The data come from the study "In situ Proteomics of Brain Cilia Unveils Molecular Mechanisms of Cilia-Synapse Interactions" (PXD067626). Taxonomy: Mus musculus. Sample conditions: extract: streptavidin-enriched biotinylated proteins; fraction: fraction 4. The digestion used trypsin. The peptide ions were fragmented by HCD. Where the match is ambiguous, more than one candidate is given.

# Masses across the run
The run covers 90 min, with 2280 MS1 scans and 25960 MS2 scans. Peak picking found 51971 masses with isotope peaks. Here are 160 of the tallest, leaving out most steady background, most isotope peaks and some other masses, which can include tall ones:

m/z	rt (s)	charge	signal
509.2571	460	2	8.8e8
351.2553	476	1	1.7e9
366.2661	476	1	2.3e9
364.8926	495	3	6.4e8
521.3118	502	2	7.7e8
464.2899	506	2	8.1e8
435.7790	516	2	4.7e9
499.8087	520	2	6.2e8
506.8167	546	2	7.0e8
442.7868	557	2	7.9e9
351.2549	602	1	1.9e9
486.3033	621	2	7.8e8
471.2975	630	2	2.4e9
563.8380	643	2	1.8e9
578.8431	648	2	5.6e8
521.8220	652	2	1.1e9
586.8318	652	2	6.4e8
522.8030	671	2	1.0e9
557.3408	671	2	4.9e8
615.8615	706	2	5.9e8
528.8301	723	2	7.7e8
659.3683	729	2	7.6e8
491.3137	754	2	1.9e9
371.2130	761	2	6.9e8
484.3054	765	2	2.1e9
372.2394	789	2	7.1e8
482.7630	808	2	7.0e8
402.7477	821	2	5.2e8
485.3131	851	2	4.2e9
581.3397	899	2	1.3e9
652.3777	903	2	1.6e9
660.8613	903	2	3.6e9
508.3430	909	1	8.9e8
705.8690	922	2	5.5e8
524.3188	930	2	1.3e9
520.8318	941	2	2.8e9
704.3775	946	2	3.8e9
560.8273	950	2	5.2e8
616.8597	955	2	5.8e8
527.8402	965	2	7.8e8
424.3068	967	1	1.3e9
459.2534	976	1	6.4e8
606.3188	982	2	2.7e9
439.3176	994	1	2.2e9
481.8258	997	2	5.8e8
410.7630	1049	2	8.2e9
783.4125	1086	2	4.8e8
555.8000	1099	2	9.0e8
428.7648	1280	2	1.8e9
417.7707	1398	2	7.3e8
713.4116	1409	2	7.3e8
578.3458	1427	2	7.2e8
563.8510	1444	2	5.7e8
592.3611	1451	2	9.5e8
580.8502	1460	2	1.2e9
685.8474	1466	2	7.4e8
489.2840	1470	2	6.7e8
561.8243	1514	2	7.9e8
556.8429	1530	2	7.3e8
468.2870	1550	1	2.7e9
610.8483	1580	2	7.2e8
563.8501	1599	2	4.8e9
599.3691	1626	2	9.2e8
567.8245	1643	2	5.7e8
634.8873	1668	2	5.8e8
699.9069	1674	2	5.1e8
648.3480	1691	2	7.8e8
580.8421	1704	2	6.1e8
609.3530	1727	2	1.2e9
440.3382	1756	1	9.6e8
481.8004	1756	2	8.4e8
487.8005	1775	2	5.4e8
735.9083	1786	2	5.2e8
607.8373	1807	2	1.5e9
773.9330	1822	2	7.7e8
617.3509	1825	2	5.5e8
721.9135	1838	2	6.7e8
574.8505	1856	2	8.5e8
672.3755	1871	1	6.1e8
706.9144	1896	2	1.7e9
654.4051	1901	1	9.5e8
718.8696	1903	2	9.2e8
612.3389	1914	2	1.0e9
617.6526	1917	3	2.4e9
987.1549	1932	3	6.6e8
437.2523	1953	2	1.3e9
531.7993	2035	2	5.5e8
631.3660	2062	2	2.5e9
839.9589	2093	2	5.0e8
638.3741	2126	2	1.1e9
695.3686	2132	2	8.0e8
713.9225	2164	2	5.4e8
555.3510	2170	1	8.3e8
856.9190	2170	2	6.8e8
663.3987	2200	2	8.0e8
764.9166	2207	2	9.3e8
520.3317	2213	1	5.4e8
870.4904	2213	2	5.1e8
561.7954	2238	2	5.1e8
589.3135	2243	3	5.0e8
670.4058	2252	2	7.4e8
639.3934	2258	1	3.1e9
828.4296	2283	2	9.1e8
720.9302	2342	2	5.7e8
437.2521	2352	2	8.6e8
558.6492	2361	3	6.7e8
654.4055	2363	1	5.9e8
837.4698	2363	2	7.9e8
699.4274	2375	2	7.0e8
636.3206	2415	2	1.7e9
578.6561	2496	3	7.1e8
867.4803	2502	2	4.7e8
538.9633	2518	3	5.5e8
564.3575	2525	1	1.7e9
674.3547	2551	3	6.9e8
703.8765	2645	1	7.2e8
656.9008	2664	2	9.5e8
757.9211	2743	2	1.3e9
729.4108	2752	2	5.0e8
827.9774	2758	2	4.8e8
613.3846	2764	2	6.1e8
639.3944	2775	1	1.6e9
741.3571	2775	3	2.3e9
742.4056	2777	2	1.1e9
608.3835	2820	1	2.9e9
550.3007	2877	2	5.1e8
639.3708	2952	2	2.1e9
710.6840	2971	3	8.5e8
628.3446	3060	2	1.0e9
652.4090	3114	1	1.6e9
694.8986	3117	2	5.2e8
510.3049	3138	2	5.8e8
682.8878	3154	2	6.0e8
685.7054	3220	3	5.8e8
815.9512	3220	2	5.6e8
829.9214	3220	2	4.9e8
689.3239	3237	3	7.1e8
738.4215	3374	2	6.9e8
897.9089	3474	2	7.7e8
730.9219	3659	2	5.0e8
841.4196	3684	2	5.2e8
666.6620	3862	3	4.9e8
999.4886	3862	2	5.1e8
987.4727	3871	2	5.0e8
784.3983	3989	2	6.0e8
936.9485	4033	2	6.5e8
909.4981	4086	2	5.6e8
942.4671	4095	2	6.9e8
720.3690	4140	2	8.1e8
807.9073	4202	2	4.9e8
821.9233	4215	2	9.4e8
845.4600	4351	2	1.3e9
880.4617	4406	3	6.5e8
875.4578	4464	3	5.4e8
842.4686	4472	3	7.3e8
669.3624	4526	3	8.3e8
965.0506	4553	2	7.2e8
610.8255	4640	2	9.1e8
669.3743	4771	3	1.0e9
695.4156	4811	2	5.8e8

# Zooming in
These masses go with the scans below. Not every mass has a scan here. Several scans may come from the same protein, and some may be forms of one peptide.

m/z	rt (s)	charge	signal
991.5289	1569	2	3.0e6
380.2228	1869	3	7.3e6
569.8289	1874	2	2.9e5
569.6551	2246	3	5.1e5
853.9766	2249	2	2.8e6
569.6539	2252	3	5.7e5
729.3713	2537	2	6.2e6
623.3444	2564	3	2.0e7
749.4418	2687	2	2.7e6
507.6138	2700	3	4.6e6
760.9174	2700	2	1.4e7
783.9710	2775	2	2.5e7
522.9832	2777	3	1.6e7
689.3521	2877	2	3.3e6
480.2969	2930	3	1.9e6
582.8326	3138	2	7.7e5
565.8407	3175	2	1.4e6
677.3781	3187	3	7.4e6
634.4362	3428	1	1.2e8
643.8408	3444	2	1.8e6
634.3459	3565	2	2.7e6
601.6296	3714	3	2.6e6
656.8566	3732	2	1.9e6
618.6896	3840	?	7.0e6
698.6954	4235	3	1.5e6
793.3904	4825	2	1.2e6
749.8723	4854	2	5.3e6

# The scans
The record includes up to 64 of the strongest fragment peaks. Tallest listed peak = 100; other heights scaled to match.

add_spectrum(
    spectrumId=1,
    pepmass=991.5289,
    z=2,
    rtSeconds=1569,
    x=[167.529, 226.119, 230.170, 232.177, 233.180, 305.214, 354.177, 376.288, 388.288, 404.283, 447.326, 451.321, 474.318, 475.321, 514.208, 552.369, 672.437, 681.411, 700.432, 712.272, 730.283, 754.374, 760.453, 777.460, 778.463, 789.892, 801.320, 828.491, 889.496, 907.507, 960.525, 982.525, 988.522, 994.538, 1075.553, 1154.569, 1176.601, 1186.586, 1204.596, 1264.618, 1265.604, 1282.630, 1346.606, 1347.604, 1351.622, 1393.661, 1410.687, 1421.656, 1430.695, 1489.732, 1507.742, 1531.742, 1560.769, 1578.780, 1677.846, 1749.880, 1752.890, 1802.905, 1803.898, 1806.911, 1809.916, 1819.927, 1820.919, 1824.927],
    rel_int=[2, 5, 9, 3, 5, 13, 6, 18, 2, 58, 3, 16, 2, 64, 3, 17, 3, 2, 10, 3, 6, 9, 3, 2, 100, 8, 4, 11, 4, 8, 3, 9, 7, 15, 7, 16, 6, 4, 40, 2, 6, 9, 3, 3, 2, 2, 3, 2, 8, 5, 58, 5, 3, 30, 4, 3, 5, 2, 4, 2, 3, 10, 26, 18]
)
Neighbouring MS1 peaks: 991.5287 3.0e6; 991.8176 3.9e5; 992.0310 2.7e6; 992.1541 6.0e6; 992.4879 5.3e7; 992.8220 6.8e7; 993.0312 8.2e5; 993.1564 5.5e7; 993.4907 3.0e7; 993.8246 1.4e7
Annotation:
226.119  int. PQ
305.214  cleaved tag
354.177  int. PQQ
376.288  a1+
404.283  b1+
447.326  a2+
451.321  y1+
475.321  b2+
514.208  int. PQQC(+57.02)
552.369  y2+
672.437  a4+
681.411  y3+
700.432  b4+
730.283  int. PQQC(+57.02)SE
754.374  y10++
760.453  y4-H2O+
778.463  y4+
789.892  y11++
828.491  b5+
889.496  y5-H2O+
907.507  y5+
960.525  a6+
982.525  parent-H2O++
988.522  b6+
994.538  y6+
1075.553  b7+
1154.569  y7+
1176.601  a8+
1186.586  b8-H2O+
1204.596  b8+
1264.618  y8-H2O+
1265.604  y8-NH3+
1282.630  y8+
1393.661  y9-NH3+
1410.687  y9+
1430.695  b10+
1489.732  y10-H2O+
1507.742  y10+
1531.742  b11+
1560.769  y11-H2O+
1578.780  y11+
Rank 1: (+304.21)-VAPQQC(+57.02)SEPETK(+304.21)
Estimated confidence: 99%
Close rivals: none found
From: Rab-like protein 6 (Rabl6, Q5U3K5)

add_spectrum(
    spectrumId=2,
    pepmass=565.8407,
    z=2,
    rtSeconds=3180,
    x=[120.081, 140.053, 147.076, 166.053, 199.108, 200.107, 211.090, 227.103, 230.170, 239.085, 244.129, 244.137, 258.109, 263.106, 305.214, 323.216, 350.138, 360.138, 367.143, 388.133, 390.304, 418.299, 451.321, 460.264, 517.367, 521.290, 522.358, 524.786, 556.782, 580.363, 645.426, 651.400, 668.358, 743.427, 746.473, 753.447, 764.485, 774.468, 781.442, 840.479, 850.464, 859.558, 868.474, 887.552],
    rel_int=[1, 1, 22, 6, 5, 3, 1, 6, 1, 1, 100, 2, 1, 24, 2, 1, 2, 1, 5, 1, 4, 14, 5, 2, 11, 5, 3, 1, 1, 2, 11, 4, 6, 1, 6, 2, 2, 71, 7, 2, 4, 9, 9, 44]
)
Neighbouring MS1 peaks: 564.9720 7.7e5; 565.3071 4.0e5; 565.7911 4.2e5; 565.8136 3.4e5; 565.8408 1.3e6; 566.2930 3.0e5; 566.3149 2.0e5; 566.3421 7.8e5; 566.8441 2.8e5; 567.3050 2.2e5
Annotation:
147.076  y1+
227.103  y2-NH3+
244.129  y2+
258.109  int. QE
305.214  cleaved tag
390.304  a1+
418.299  b1+
517.367  b2+
645.426  b3+
746.473  a4+
774.468  b4+
859.558  a5+
887.552  b5+
Rank 1: (+304.21)-IVQEIPQ
Estimated confidence: 99%
Close rivals: none found
From: Neutral cholesterol ester hydrolase 1 (Nceh1, Q8BLF1)

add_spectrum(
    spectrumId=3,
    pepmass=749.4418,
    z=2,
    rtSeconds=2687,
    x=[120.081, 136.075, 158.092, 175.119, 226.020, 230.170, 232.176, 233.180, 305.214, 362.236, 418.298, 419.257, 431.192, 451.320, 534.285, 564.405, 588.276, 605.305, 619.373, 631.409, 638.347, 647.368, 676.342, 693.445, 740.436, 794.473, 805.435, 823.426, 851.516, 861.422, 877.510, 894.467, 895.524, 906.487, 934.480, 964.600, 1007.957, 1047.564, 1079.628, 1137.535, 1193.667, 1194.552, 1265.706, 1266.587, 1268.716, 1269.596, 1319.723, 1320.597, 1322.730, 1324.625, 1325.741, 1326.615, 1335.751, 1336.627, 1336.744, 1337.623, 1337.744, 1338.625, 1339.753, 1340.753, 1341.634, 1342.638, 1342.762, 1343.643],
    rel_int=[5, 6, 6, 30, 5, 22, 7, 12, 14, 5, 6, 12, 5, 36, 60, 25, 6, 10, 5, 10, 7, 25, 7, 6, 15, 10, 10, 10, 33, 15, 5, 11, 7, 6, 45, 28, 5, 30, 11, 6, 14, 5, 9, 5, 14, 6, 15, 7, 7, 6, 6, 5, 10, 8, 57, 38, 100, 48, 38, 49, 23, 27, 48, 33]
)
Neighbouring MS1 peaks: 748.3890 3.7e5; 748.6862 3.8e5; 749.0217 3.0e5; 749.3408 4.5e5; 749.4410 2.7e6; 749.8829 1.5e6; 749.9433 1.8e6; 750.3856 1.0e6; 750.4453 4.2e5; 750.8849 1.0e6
Annotation:
305.214  cleaved tag
419.257  b1+
451.320  y1+
534.285  b2+
564.405  y2+
619.373  a3+
647.368  b3+
693.445  y3+
740.436  parent-H2O++
805.435  b5+
851.516  y5+
906.487  a6+
934.480  b6+
964.600  y6+
1047.564  b7+
1079.628  y7+
Rank 1: (+304.21)-NDITGELK(+304.21)
Estimated confidence: 99%
Close rivals: none found
From: NAD(P)H dehydrogenase [quinone] 1 (Nqo1, Q64669)
Probably mixed in: (+304.21)-GFEANAPAFDR, charge 2, m/z 749.88; its peaks: y1+ 175.119, y5+ 605.305, b3+ 638.347, y6+ 676.342, b5+ 823.426, y8+ 861.422, b6+ 894.467, y10+ 1137.535

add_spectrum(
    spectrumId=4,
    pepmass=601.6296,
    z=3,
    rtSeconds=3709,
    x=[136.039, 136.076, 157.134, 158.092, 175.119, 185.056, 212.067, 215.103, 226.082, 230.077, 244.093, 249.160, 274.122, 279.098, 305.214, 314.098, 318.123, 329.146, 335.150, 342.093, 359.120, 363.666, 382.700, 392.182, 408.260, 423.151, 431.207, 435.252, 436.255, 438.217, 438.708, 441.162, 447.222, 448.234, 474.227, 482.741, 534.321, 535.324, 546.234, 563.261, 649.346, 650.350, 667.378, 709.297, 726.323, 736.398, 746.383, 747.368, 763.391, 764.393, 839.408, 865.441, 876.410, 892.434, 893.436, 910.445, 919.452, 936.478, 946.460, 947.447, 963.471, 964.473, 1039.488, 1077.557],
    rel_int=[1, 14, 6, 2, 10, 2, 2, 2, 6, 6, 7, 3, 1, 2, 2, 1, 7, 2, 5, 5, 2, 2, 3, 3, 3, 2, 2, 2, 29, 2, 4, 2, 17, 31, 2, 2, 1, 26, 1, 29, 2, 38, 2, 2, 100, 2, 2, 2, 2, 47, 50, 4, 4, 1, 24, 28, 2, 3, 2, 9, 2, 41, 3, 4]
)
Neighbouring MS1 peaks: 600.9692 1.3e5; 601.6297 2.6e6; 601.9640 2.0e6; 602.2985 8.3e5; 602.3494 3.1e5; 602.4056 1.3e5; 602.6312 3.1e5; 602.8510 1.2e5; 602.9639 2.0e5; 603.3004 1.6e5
Annotation:
158.092  y1-NH3+
175.119  y1+
305.214  cleaved tag
447.222  int. VAFE
736.398  a5+
746.383  b5-H2O+
764.393  b5+
839.408  y7+
865.441  a6+
892.434  y8-H2O+
893.436  b6+
910.445  y8+
936.478  a7+
946.460  b7-H2O+
964.473  b7+
1039.488  y9+
Rank 1: (+304.21)-GM(+15.99)PTGEAMVAFESR
Estimated confidence: 75%
Close rivals: none found
From: RNA-binding protein 12 (Rbm12, Q8R4X3), if the peptide is right

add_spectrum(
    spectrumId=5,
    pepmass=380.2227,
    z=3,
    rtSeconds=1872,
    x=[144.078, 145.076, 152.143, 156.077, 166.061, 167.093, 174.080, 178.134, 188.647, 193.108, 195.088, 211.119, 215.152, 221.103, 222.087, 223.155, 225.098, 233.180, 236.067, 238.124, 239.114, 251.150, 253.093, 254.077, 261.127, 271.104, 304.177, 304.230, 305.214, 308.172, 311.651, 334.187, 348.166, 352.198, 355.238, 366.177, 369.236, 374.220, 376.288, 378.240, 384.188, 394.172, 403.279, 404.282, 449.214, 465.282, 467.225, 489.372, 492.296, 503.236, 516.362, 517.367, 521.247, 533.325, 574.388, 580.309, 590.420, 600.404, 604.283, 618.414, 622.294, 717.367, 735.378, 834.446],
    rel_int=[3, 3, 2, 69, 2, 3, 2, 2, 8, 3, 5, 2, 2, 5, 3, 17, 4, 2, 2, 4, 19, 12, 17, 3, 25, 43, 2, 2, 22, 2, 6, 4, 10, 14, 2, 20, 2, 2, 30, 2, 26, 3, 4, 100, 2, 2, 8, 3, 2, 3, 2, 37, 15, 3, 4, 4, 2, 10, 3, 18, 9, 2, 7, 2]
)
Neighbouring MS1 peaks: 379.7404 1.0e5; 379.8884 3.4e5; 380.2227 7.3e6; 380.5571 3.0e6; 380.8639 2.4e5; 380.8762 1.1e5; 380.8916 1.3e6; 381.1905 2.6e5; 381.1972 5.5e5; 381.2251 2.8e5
Annotation:
156.077  y1+
211.119  int. TH-CO
221.103  int. TH-H2O
223.155  int. HI-CO
239.114  int. TH
251.150  int. HI
253.093  y2-H2O+
261.127  y4++
271.104  y2+
305.214  cleaved tag
311.651  y5++
334.187  int. LTH-H2O
352.198  int. LTH
366.177  y3-H2O+
369.236  b4-H2O++
374.220  parent-H2O+++
376.288  a1+
378.240  b4++
384.188  y3+
404.282  b1+
465.282  int. LTHI
467.225  int. THID
489.372  a2+
492.296  b6++
503.236  y4-H2O+
517.367  b2+
521.247  y4+
590.420  a3+
600.404  b3-H2O+
604.283  y5-H2O+
618.414  b3+
622.294  y5+
717.367  y6-H2O+
735.378  y6+
Rank 1: (+304.21)-VLTHIDH
Estimated confidence: 99%
Close rivals: none found
From: Methionine--tRNA ligase, cytoplasmic (Mars1, Q68FL6)

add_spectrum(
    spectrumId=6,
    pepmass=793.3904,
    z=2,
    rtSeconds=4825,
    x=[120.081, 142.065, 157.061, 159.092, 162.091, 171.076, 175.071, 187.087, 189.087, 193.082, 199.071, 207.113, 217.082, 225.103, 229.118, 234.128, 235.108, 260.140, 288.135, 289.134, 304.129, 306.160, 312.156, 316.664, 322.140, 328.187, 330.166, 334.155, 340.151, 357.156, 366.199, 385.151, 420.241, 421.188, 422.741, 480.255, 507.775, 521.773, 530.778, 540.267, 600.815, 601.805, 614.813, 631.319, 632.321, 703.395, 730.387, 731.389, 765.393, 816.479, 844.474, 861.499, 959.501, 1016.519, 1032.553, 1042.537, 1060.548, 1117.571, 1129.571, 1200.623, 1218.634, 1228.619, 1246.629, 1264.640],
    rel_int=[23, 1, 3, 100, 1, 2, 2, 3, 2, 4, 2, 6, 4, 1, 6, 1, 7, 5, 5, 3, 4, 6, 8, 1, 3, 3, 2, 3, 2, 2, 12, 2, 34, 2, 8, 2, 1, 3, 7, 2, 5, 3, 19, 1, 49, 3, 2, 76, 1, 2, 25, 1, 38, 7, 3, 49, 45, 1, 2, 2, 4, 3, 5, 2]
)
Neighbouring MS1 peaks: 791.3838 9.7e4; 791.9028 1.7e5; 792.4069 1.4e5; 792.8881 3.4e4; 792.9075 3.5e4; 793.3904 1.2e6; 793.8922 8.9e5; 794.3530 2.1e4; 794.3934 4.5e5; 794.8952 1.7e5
Annotation:
120.081  Imm-F
159.092  Imm-W
175.071  y2-H2O+
189.087  int. DT-CO
193.082  y2+
199.071  int. DT-H2O
207.113  int. FS-CO
217.082  int. DT
229.118  int. LD
235.108  int. FS
260.140  int. TW-CO
288.135  int. TW
306.160  int. WF-CO
312.156  int. PDV
322.140  y3-H2O+
328.187  int. DVL
330.166  int. LDT
334.155  int. WF
340.151  y3+
420.241  b1+
421.188  int. WFS
540.267  int. PDVLD
632.321  b3+
703.395  a4+
731.389  b4+
816.479  a5+
844.474  b5+
959.501  b6+
1032.553  a7+
1042.537  b7-H2O+
1060.548  b7+
1218.634  a8+
1228.619  b8-H2O+
1246.629  b8+
Rank 1: (+304.21)-DPDVLDTWFSS
Estimated confidence: 99%
Close rivals: none found
From: Valine--tRNA ligase, mitochondrial (Vars2, Q3U2A8)

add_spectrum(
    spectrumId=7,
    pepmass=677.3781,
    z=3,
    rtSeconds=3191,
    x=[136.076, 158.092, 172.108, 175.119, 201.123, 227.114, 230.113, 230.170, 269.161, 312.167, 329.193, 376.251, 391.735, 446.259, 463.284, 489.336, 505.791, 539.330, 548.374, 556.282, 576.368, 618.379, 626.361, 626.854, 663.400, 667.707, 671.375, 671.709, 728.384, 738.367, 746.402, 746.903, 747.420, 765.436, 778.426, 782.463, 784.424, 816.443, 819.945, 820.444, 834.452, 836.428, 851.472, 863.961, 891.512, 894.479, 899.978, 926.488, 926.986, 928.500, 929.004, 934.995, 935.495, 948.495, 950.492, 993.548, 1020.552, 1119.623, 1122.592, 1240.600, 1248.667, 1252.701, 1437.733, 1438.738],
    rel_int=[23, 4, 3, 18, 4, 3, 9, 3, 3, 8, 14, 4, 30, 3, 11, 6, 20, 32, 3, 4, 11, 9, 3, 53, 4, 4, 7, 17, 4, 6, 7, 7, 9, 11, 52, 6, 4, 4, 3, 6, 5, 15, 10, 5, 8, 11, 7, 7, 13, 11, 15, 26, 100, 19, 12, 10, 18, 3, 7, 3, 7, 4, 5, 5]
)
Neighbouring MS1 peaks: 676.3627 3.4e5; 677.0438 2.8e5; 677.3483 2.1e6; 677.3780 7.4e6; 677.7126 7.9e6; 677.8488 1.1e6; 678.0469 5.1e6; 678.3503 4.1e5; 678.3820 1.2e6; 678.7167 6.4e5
Annotation:
158.092  y1-NH3+
175.119  y1+
201.123  int. IS
312.167  y3-NH3+
329.193  y3+
391.735  y7++
463.284  b2+
505.791  y9++
539.330  y5+
548.374  a3+
576.368  b3+
626.854  y11++
663.400  b4+
671.375  parent-H2O+++
671.709  parent-NH3+++
746.402  b11++
746.903  b11++ M+1
765.436  y7-NH3+
778.426  b5+
782.463  y7+
784.424  y14++
819.945  y15++
820.444  y15++ M+1
851.472  b13++
891.512  b6+
894.479  y8-NH3+
928.500  b15++
929.004  b15++ M+1
993.548  y9-NH3+
1020.552  b7+
1119.623  b8+
1122.592  y10-NH3+
1248.667  b9+
1252.701  y11+
1437.733  y13-NH3+
1438.738  y13-NH3+ M+1
Rank 1: (+304.21)-SAISDIEVESRPLPGR
Estimated confidence: 99%
Close rivals: none found
From: Valine--tRNA ligase, mitochondrial (Vars2, Q3U2A8)

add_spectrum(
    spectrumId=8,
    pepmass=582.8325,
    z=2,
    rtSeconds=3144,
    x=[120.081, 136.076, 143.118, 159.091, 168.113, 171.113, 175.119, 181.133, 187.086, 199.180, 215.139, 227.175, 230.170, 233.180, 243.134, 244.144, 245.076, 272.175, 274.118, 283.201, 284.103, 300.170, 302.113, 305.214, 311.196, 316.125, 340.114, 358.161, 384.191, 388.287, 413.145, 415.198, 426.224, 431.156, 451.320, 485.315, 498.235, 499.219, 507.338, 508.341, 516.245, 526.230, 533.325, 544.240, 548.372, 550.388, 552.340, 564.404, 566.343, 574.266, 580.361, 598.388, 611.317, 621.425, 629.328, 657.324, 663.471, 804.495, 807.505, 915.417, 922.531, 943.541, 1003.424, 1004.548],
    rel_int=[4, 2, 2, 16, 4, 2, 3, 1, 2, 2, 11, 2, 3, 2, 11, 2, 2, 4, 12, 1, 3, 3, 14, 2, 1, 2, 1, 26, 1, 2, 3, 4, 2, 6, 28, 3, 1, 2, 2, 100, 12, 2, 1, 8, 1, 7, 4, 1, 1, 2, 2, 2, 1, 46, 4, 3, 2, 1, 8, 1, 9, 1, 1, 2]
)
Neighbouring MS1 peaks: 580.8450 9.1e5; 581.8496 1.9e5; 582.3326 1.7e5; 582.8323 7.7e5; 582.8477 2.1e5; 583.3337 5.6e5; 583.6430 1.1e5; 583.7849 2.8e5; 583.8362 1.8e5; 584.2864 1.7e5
Annotation:
143.118  int. LG-CO
159.091  Imm-W
171.113  int. LG
215.139  a2+
243.134  b2+
245.076  int. ED
272.175  int. WL-CO
274.118  int. DW-CO
300.170  int. WL
302.113  int. DW
305.214  cleaved tag
358.161  b3+
413.145  int. EDW-H2O
415.198  int. DWL
431.156  int. EDW
451.320  y1+
508.341  y2+
516.245  a4+
526.230  b4-H2O+
544.240  b4+
621.425  y3+
629.328  a5+
657.324  b5+
807.505  y4+
922.531  y5+
Rank 1: LEDWLGK(+304.21)
Estimated confidence: 95%
Close rivals: none found
From: Methionine--tRNA ligase, cytoplasmic (Mars1, Q68FL6)

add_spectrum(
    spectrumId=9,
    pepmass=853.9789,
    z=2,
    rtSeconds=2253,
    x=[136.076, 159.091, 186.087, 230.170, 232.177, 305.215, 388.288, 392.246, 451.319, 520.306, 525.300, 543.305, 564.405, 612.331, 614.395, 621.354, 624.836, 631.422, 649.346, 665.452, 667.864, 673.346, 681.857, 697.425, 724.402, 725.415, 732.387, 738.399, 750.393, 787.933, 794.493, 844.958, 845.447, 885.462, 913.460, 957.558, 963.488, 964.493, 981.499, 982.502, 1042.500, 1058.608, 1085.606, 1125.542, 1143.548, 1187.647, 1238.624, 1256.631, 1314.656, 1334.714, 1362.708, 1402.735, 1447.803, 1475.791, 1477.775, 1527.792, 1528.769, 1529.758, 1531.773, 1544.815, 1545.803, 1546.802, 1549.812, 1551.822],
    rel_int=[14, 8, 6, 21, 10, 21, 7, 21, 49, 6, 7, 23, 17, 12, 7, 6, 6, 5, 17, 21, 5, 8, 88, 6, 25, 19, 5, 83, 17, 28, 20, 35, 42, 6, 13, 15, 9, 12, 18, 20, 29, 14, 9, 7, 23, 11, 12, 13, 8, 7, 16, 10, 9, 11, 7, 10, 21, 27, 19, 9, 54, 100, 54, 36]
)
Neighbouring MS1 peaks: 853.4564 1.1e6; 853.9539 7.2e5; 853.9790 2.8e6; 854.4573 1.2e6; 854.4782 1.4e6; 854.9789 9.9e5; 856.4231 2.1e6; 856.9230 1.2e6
Annotation:
136.076  Imm-Y
305.215  cleaved tag
392.246  b1+
451.319  y1+
520.306  b2+
564.405  y2+
621.354  a3+
649.346  b3+
665.452  y3+
732.387  b4-H2O+
750.393  b4+
794.493  y4+
885.462  a5+
913.460  b5+
957.558  y5+
1042.500  b6+
1058.608  y6+
1125.542  b7-H2O+
1143.548  b7+
1187.647  y7+
1238.624  b8-H2O+
1256.631  b8+
Rank 1: (+304.21)-SQETYETLK(+304.21)
Estimated confidence: 99%
Close rivals: none found
From: High affinity immunoglobulin epsilon receptor subunit gamma (Fcer1g, P20491)

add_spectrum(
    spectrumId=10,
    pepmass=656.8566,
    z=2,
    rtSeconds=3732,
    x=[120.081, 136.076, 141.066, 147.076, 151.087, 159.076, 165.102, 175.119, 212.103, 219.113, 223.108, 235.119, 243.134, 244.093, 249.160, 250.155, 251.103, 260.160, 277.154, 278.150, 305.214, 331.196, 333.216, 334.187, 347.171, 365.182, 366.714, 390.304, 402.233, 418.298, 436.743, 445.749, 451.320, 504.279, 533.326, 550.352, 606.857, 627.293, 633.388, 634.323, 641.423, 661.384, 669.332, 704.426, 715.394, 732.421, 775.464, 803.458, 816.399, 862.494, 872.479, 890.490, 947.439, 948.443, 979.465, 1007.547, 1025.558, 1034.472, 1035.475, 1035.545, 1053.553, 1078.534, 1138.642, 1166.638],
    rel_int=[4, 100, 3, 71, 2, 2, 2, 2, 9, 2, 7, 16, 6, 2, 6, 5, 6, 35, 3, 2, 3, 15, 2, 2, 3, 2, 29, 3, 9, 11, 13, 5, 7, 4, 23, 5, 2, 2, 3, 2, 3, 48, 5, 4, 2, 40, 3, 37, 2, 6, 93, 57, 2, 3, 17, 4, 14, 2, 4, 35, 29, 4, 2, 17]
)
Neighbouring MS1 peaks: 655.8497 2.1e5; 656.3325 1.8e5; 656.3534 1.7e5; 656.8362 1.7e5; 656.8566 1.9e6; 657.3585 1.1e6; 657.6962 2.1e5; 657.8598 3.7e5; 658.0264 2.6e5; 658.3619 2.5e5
Annotation:
136.076  Imm-Y
141.066  int. AS-H2O
147.076  y1+
159.076  int. AS
223.108  int. SY-CO
243.134  y2-NH3+
244.093  int. DQ
249.160  int. YL-CO
251.103  int. SY
260.160  y2+
277.154  int. YL
305.214  cleaved tag
390.304  a1+
418.298  b1+
533.326  b2+
633.388  a3+
634.323  y6-H2O+
661.384  b3+
704.426  a4+
715.394  b4-NH3+
732.421  b4+
775.464  a5+
803.458  b5+
862.494  a6+
872.479  b6-H2O+
890.490  b6+
1025.558  a7+
1035.545  b7-H2O+
1053.553  b7+
1138.642  a8+
1166.638  b8+
Rank 1: (+304.21)-LDQAASYLQ
Estimated confidence: 99%
Close rivals: none found
From: Valine--tRNA ligase, mitochondrial (Vars2, Q3U2A8)

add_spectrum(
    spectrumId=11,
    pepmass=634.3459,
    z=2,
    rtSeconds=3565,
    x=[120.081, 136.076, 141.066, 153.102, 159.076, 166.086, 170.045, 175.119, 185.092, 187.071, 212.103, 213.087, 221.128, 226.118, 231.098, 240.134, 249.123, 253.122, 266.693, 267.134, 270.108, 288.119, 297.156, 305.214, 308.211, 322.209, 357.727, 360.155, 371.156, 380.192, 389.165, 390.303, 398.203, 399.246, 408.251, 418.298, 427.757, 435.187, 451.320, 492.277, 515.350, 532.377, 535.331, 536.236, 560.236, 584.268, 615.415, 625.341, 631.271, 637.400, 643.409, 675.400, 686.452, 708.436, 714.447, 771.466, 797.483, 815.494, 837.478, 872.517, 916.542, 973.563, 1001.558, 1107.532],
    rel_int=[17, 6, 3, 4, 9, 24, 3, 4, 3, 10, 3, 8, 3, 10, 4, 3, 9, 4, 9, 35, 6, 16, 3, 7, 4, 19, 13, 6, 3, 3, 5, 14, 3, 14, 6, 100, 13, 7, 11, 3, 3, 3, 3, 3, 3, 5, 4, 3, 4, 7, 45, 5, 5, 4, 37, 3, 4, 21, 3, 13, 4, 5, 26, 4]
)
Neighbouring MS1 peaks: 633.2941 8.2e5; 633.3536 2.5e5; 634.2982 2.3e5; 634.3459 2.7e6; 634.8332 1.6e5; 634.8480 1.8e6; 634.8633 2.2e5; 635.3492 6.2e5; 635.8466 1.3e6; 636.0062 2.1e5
Annotation:
120.081  Imm-F
141.066  int. TG-H2O
159.076  int. TG
166.086  y1+
187.071  int. GE
213.087  int. ET-H2O
226.118  int. PQ
231.098  int. ET
249.123  y2-H2O+
267.134  y2+
270.108  int. TGE-H2O
288.119  int. TGE
297.156  int. PQA
305.214  cleaved tag
389.165  int. TGET
390.303  a1+
398.203  int. PQAT
418.298  b1+
435.187  y4-H2O+
515.350  b2+
536.236  y5-H2O+
584.268  int. PQATGE
615.415  a3+
625.341  parent-H2O++
643.409  b3+
686.452  a4+
714.447  b4+
797.483  b5-H2O+
815.494  b5+
872.517  b6+
973.563  a7+
1001.558  b7+
Rank 1: (+304.21)-LPQATGETF
Estimated confidence: 99%
Close rivals: none found
From: Valine--tRNA ligase, mitochondrial (Vars2, Q3U2A8)

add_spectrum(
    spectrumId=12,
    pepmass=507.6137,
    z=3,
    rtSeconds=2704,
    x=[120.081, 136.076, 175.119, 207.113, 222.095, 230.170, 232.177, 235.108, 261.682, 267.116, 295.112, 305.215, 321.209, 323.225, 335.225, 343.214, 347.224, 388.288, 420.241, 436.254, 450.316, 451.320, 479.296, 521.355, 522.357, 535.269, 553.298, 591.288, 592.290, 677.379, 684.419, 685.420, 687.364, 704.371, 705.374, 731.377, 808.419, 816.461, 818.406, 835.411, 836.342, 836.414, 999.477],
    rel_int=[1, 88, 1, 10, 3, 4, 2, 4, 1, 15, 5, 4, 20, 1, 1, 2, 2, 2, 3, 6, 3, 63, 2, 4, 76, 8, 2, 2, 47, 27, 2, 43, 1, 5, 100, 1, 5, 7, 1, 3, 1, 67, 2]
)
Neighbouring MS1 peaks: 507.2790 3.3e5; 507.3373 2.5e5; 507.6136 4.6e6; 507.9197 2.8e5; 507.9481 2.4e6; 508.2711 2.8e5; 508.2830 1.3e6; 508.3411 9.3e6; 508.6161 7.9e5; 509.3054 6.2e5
Annotation:
136.076  Imm-Y
207.113  int. YA-CO
235.108  int. YA
261.682  y2++
267.116  int. MY-CO
295.112  int. MY
305.215  cleaved tag
343.214  y3++
420.241  b1+
451.320  y1+
522.357  y2+
535.269  b2+
592.290  b3+
677.379  a4+
685.420  y3+
687.364  b4-H2O+
705.374  b4+
808.419  a5+
816.461  y4+
818.406  b5-H2O+
836.414  b5+
999.477  b6+
Rank 1: (+304.21)-DDGIMYAK(+304.21)
Estimated confidence: 99%
Close rivals: none found
From: Neutral cholesterol ester hydrolase 1 (Nceh1, Q8BLF1)

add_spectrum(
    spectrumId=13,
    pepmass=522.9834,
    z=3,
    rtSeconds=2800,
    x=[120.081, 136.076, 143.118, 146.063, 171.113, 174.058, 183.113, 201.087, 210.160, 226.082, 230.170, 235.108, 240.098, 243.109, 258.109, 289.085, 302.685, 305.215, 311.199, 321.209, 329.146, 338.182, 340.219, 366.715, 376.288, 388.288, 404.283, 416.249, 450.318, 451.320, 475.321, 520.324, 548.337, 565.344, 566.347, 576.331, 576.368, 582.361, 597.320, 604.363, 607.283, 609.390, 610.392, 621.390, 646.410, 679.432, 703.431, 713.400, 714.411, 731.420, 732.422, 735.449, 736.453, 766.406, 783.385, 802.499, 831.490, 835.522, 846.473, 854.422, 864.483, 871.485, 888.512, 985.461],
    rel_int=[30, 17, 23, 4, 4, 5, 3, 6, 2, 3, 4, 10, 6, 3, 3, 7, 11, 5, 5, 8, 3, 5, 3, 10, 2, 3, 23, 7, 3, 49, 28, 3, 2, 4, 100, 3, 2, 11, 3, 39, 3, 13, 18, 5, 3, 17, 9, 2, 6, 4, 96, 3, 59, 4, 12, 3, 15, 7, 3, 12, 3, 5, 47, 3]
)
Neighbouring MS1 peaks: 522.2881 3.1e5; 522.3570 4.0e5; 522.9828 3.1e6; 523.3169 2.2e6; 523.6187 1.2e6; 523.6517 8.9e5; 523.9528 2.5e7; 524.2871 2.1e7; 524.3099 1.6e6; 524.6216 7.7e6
Annotation:
143.118  int. GI-CO
171.113  int. GI
201.087  int. AE
240.098  int. EQ-H2O
258.109  int. EQ
305.215  cleaved tag
329.146  int. AEQ
340.219  y3++
376.288  a1+
404.283  b1+
451.320  y1+
475.321  b2+
548.337  y2-H2O+
566.347  y2+
576.368  a3+
604.363  b3+
679.432  y3+
714.411  b4-H2O+
732.422  b4+
736.453  y4+
831.490  b5+
835.522  y5+
871.485  b6-NH3+
888.512  b6+
Rank 1: (+304.21)-VAEQVGIDK(+304.21)
Estimated confidence: 99%
Close rivals: none found
From: Clathrin coat assembly protein AP180 (Snap91, Q61548)

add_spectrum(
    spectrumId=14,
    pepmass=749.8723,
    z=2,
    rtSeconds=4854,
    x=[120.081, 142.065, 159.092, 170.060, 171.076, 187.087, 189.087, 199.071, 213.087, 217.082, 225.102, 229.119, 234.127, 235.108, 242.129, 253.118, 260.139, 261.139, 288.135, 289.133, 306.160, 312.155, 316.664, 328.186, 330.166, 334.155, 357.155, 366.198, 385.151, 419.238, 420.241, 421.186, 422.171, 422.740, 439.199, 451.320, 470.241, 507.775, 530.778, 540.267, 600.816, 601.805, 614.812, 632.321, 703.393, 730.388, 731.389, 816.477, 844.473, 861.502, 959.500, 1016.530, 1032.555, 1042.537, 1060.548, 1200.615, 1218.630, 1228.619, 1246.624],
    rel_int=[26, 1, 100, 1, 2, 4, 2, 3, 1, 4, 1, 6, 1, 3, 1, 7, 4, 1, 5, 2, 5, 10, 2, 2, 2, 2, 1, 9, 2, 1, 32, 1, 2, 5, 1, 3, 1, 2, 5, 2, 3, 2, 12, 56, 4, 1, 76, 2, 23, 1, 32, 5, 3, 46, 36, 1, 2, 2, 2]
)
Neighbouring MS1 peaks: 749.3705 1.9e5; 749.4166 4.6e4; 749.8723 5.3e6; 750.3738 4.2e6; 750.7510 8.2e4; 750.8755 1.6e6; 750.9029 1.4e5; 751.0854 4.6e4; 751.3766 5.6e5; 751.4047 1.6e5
Against scan 6, this peptide measures about 87.04 Da lighter. Shared peaks include that scan's b1+, b3+, b4+, b5+, b6+, b7+ and b8+. Shifted by that mass: scan 6's y3+ to 253.118 (y2+ here).
Annotation:
120.081  Imm-F
159.092  Imm-W
189.087  int. DT-CO
199.071  int. DT-H2O
213.087  int. PD
217.082  int. DT
229.119  int. LD
235.108  y2-H2O+
253.118  y2+
260.139  int. TW-CO
288.135  int. TW
306.160  int. WF-CO
312.155  int. PDV
328.186  int. DVL
330.166  int. LDT
334.155  int. WF
420.241  b1+
421.186  y3-H2O+
439.199  y3+
540.267  int. PDVLD
632.321  b3+
703.393  a4+
731.389  b4+
816.477  a5+
844.473  b5+
959.500  b6+
1032.555  a7+
1042.537  b7-H2O+
1060.548  b7+
1218.630  a8+
1228.619  b8-H2O+
1246.624  b8+
Rank 1: (+304.21)-DPDVLDTWFS
Estimated confidence: 99%
Close rivals: none found
From: Valine--tRNA ligase, mitochondrial (Vars2, Q3U2A8)

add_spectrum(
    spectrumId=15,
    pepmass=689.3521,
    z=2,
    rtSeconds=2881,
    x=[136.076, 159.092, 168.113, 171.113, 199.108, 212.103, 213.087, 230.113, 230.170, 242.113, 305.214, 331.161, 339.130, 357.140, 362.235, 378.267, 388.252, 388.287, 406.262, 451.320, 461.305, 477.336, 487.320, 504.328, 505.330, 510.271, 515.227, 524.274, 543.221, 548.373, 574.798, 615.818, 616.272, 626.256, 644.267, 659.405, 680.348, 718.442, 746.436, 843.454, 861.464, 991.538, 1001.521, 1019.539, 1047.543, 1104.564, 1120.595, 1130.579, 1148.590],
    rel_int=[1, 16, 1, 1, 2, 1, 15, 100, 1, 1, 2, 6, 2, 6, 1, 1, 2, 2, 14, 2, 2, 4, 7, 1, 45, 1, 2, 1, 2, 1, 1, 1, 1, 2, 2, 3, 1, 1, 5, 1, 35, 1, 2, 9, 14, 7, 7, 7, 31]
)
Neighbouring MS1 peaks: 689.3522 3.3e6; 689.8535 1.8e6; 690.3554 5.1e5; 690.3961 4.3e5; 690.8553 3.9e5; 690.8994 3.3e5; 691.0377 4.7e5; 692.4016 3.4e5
Annotation:
159.092  Imm-W
171.113  int. TP-CO
199.108  int. TP
212.103  y2-H2O+
213.087  y2-NH3+
230.113  y2+
242.113  int. PGS
305.214  cleaved tag
331.161  y3+
357.140  int. PGSD
378.267  a1+
406.262  b1+
477.336  a2+
487.320  b2-H2O+
505.330  b2+
543.221  int. PGSDW
644.267  int. PGSDWT
659.405  b4+
680.348  parent-H2O++
718.442  a5+
746.436  b5+
843.454  b6-H2O+
861.464  b6+
1047.543  b7+
1120.595  a8+
1130.579  b8-H2O+
1148.590  b8+
Rank 1: (+304.21)-TVPGSDWTPN
Estimated confidence: 99%
Close rivals: none found
From: Methionine--tRNA ligase, cytoplasmic (Mars1, Q68FL6)

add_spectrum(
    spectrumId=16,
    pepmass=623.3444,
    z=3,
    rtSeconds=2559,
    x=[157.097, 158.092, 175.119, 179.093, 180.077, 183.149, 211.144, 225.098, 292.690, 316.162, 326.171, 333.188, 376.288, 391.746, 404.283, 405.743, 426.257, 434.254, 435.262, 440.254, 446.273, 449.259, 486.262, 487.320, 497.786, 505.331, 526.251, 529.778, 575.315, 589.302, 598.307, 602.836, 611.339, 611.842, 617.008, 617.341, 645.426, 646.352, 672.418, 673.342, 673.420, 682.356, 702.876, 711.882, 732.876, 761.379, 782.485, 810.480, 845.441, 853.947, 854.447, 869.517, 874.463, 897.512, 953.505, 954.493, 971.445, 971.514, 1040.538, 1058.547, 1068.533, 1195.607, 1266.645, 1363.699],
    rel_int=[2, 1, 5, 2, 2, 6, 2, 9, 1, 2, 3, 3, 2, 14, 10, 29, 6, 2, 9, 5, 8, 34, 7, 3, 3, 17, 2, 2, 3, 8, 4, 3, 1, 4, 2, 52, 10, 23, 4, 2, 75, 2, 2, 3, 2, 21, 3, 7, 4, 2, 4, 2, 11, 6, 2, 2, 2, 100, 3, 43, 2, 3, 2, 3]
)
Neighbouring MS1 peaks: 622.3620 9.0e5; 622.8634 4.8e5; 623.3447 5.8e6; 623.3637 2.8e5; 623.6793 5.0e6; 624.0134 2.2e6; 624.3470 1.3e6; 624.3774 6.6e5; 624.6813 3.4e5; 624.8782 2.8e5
Annotation:
158.092  y1-NH3+
175.119  y1+
183.149  int. PI-CO
211.144  int. PI
225.098  int. HS
316.162  y3-NH3+
326.171  int. PID
333.188  y3+
376.288  a1+
404.283  b1+
405.743  b5++
440.254  b6-H2O++
446.273  y4+
449.259  b6++
486.262  y9++
487.320  b2-H2O+
497.786  b7++
505.331  b2+
526.251  int. PIDAE
529.778  y10++
575.315  y5+
589.302  y11-H2O++
598.307  y11++
602.836  b9-H2O++
611.842  b9++
617.341  parent-H2O+++
645.426  a4+
646.352  y6+
673.342  y13-H2O++
673.420  b4+
682.356  y13++
702.876  b11-H2O++
711.882  b11++
732.876  y14++
761.379  y7+
782.485  a5+
810.480  b5+
869.517  a6+
874.463  y8+
897.512  b6+
953.505  y9-H2O+
954.493  y9-NH3+
971.514  y9+
1040.538  y10-H2O+
1058.547  y10+
1195.607  y11+
1266.645  y12+
1363.699  y13+
Rank 1: (+304.21)-VTPAHSPIDAEIGTR
Estimated confidence: 99%
Close rivals: none found
From: Valine--tRNA ligase, mitochondrial (Vars2, Q3U2A8)

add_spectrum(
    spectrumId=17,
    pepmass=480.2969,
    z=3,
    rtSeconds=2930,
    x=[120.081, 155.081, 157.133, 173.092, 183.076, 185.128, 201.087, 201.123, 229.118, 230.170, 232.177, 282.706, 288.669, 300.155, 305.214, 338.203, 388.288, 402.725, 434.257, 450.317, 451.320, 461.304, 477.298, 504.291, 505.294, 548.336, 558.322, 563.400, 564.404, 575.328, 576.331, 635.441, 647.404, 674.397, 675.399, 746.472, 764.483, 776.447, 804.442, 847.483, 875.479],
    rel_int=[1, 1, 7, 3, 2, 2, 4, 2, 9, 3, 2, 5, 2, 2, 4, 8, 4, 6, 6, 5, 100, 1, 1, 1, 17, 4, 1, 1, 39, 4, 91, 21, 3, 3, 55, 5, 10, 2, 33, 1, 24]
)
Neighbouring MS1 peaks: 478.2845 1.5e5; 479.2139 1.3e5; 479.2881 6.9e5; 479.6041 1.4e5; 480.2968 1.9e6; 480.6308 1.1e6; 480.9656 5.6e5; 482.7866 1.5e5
Annotation:
157.133  int. AL-CO
173.092  int. EA-CO
183.076  int. EA-H2O
185.128  int. AL
201.087  int. EA
201.123  int. VE-CO
229.118  int. VE
282.706  y2++
300.155  int. AVE
305.214  cleaved tag
434.257  b1+
451.320  y1+
477.298  a2+
505.294  b2+
548.336  a3+
558.322  b3-H2O+
564.404  y2+
576.331  b3+
635.441  y3+
647.404  a4+
675.399  b4+
746.472  y4-H2O+
764.483  y4+
776.447  a5+
804.442  b5+
847.483  a6+
875.479  b6+
Rank 1: (+304.21)-EAAVEALK(+304.21)
Estimated confidence: 99%
Close rivals: none found
From: NAD(P)H dehydrogenase [quinone] 1 (Nqo1, Q64669)

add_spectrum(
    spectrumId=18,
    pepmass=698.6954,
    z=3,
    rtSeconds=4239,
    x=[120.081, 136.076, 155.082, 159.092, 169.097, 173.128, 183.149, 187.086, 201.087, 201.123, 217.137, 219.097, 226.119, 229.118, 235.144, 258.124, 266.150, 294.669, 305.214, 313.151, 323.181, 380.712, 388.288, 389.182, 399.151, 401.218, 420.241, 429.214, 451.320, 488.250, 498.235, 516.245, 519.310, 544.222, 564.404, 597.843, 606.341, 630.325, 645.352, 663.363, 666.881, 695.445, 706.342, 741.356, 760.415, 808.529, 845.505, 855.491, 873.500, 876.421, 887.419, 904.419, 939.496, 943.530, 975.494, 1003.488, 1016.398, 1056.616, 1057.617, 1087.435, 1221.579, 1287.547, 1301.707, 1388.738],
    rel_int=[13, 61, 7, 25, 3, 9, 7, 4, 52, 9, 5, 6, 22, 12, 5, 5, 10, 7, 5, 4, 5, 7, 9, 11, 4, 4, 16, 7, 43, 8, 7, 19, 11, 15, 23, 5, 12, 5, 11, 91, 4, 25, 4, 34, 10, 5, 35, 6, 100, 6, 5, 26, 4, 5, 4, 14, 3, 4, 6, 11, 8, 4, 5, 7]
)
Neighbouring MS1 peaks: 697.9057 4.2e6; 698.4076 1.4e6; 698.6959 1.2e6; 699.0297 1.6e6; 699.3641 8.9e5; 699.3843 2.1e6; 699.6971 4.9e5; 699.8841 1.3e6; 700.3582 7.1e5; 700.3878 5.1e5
Annotation:
136.076  Imm-Y
155.082  int. GP
169.097  int. PA
201.087  y2-H2O+
201.123  int. VE-CO
219.097  y2+
226.119  int. PQ
229.118  int. VE
266.150  int. PPA
305.214  cleaved tag
313.151  int. SPQ
389.182  int. PQY
420.241  b1+
429.214  int. PPAY
488.250  int. PQYV
516.245  int. PPAYS
519.310  b2+
606.341  b3+
645.352  b4-H2O+
663.363  b4+
706.342  y6+
760.415  b5+
845.505  a6+
855.491  b6-H2O+
873.500  b6+
1221.579  y11+
1301.707  b10+
1388.738  b11+
Rank 1: (+304.21)-DVSGPLPPAYSPQYVEA
Estimated confidence: 99%
Close rivals: none found
From: Valine--tRNA ligase, mitochondrial (Vars2, Q3U2A8)

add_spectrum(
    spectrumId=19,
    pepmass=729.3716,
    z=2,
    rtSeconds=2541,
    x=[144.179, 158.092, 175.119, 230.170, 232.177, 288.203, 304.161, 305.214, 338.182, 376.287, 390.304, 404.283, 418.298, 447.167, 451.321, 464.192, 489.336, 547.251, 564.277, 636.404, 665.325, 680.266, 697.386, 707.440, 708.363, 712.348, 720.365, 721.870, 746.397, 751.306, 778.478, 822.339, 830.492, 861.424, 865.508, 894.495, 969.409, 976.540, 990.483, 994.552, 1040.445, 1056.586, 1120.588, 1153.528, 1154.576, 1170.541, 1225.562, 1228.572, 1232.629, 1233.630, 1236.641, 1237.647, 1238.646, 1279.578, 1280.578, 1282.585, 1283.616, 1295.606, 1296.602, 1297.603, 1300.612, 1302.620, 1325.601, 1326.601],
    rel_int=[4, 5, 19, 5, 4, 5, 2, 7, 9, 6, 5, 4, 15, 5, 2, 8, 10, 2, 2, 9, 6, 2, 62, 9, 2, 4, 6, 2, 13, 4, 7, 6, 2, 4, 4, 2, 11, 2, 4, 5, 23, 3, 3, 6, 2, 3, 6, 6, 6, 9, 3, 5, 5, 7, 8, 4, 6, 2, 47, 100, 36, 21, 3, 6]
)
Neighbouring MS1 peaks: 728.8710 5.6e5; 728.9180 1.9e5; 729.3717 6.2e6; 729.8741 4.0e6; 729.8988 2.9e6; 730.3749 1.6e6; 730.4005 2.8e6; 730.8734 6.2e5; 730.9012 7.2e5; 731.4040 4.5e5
Annotation:
158.092  y1-NH3+
175.119  y1+
304.161  y2+
305.214  cleaved tag
390.304  a1+
418.298  b1+
447.167  y3-NH3+
464.192  y3+
489.336  b2+
636.404  b3+
680.266  y5+
707.440  b4+
720.365  parent-H2O++
751.306  y6+
778.478  b5+
822.339  y7+
865.508  b6+
969.409  y8+
976.540  b7-H2O+
994.552  b7+
1040.445  y9+
1154.576  b8+
1283.616  b9+
Rank 1: (+304.21)-LAFAASEC(+57.02)ER
Estimated confidence: 99%
Close rivals: none found
From: Valine--tRNA ligase, mitochondrial (Vars2, Q3U2A8)
Probably mixed in: (+304.21)-VM(+15.99)LETPEYR, charge 2, m/z 729.39; its peaks: y2+ 338.182, y4+ 564.277, y5+ 665.325, b5+ 894.495, b7+ 1120.588

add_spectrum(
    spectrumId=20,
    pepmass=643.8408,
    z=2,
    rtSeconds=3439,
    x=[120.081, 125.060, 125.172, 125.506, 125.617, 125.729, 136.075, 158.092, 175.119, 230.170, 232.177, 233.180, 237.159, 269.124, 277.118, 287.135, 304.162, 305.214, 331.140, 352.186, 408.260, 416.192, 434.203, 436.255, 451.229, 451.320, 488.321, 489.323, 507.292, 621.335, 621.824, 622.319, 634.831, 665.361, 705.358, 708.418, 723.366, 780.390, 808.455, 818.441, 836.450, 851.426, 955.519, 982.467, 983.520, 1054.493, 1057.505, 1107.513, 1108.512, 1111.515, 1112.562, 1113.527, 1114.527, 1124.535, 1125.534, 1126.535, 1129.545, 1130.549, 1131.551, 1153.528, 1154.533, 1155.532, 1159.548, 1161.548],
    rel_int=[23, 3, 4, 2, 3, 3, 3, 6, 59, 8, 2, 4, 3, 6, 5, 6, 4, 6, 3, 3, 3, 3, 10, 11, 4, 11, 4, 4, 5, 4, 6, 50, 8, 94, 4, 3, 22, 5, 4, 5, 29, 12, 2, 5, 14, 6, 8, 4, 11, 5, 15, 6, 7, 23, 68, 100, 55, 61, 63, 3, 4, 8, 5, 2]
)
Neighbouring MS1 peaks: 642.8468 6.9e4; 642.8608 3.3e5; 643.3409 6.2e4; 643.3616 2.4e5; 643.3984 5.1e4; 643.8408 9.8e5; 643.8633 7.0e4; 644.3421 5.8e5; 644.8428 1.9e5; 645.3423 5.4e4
Annotation:
120.081  Imm-F
158.092  y1-NH3+
175.119  y1+
277.118  int. FE
287.135  y2-NH3+
304.162  y2+
305.214  cleaved tag
408.260  a1+
434.203  y3-NH3+
436.255  b1+
451.229  y3+
507.292  b2+
622.319  b3+
634.831  parent-H2O++
665.361  y5+
705.358  b4-H2O+
723.366  b4+
780.390  y6+
808.455  a5+
818.441  b5-H2O+
836.450  b5+
851.426  y7+
955.519  a6+
983.520  b6+
1112.562  b7+
Rank 1: (+304.21)-MADTLFER
Estimated confidence: 99%
Close rivals: none found
From: Clathrin coat assembly protein AP180 (Snap91, Q61548)

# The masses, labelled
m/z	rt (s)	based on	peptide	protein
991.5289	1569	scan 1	(+304.21)-VAPQQC(+57.02)SEPETK(+304.21)	Rabl6
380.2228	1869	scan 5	(+304.21)-VLTHIDH	Mars1
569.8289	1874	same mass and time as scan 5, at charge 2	(+304.21)-VLTHIDH	Mars1
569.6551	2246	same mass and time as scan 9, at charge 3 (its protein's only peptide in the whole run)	(+304.21)-SQETYETLK(+304.21)	Fcer1g (rests on one peptide)
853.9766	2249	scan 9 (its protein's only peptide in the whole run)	(+304.21)-SQETYETLK(+304.21)	Fcer1g (rests on one peptide)
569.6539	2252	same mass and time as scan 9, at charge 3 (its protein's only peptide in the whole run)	(+304.21)-SQETYETLK(+304.21)	Fcer1g (rests on one peptide)
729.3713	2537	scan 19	(+304.21)-LAFAASEC(+57.02)ER	Vars2
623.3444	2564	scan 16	(+304.21)-VTPAHSPIDAEIGTR	Vars2
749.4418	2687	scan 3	(+304.21)-NDITGELK(+304.21)	Nqo1
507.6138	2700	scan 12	(+304.21)-DDGIMYAK(+304.21)	Nceh1
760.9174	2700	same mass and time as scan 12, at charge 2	(+304.21)-DDGIMYAK(+304.21)	Nceh1
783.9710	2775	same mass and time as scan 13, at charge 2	(+304.21)-VAEQVGIDK(+304.21)	Snap91
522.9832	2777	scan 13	(+304.21)-VAEQVGIDK(+304.21)	Snap91
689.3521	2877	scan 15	(+304.21)-TVPGSDWTPN	Mars1
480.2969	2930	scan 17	(+304.21)-EAAVEALK(+304.21)	Nqo1
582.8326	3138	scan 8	LEDWLGK(+304.21)	Mars1
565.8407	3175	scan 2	(+304.21)-IVQEIPQ	Nceh1
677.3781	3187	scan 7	(+304.21)-SAISDIEVESRPLPGR	Vars2
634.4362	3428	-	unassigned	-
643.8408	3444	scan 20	(+304.21)-MADTLFER	Snap91
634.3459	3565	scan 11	(+304.21)-LPQATGETF	Vars2
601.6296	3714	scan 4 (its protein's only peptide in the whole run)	(+304.21)-GM(+15.99)PTGEAMVAFESR (uncertain)	Rbm12, if the peptide is right (rests on one peptide)
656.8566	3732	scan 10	(+304.21)-LDQAASYLQ	Vars2
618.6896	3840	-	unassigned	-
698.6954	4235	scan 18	(+304.21)-DVSGPLPPAYSPQYVEA	Vars2
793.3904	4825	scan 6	(+304.21)-DPDVLDTWFSS	Vars2
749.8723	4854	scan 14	(+304.21)-DPDVLDTWFS	Vars2

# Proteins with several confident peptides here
- Scans 2 and 12: 2 peptides of Neutral cholesterol ester hydrolase 1 (Nceh1, Q8BLF1). These scans cover residues 312-318 and 352-359 of its 408 residues.
- Scans 3 and 17: 2 peptides of NAD(P)H dehydrogenase [quinone] 1 (Nqo1, Q64669). These scans cover residues 24-31 and 54-61 of its 274 residues.
- Scans 5, 8 and 15: 3 peptides of Methionine--tRNA ligase, cytoplasmic (Mars1, Q68FL6). These scans cover residues 120-126 and 463-479 of its 902 residues.
- Scans 6, 7, 10, 11, 14, 16, 18 and 19: 8 peptides of Valine--tRNA ligase, mitochondrial (Vars2, Q3U2A8). These scans cover residues 95-111, 131-139, 285-300, 393-407, 580-590, 787-796 and 1040-1048 of its 1060 residues.
- Scans 13 and 20: 2 peptides of Clathrin coat assembly protein AP180 (Snap91, Q61548). These scans cover residues 59-66 and 253-261 of its 901 residues.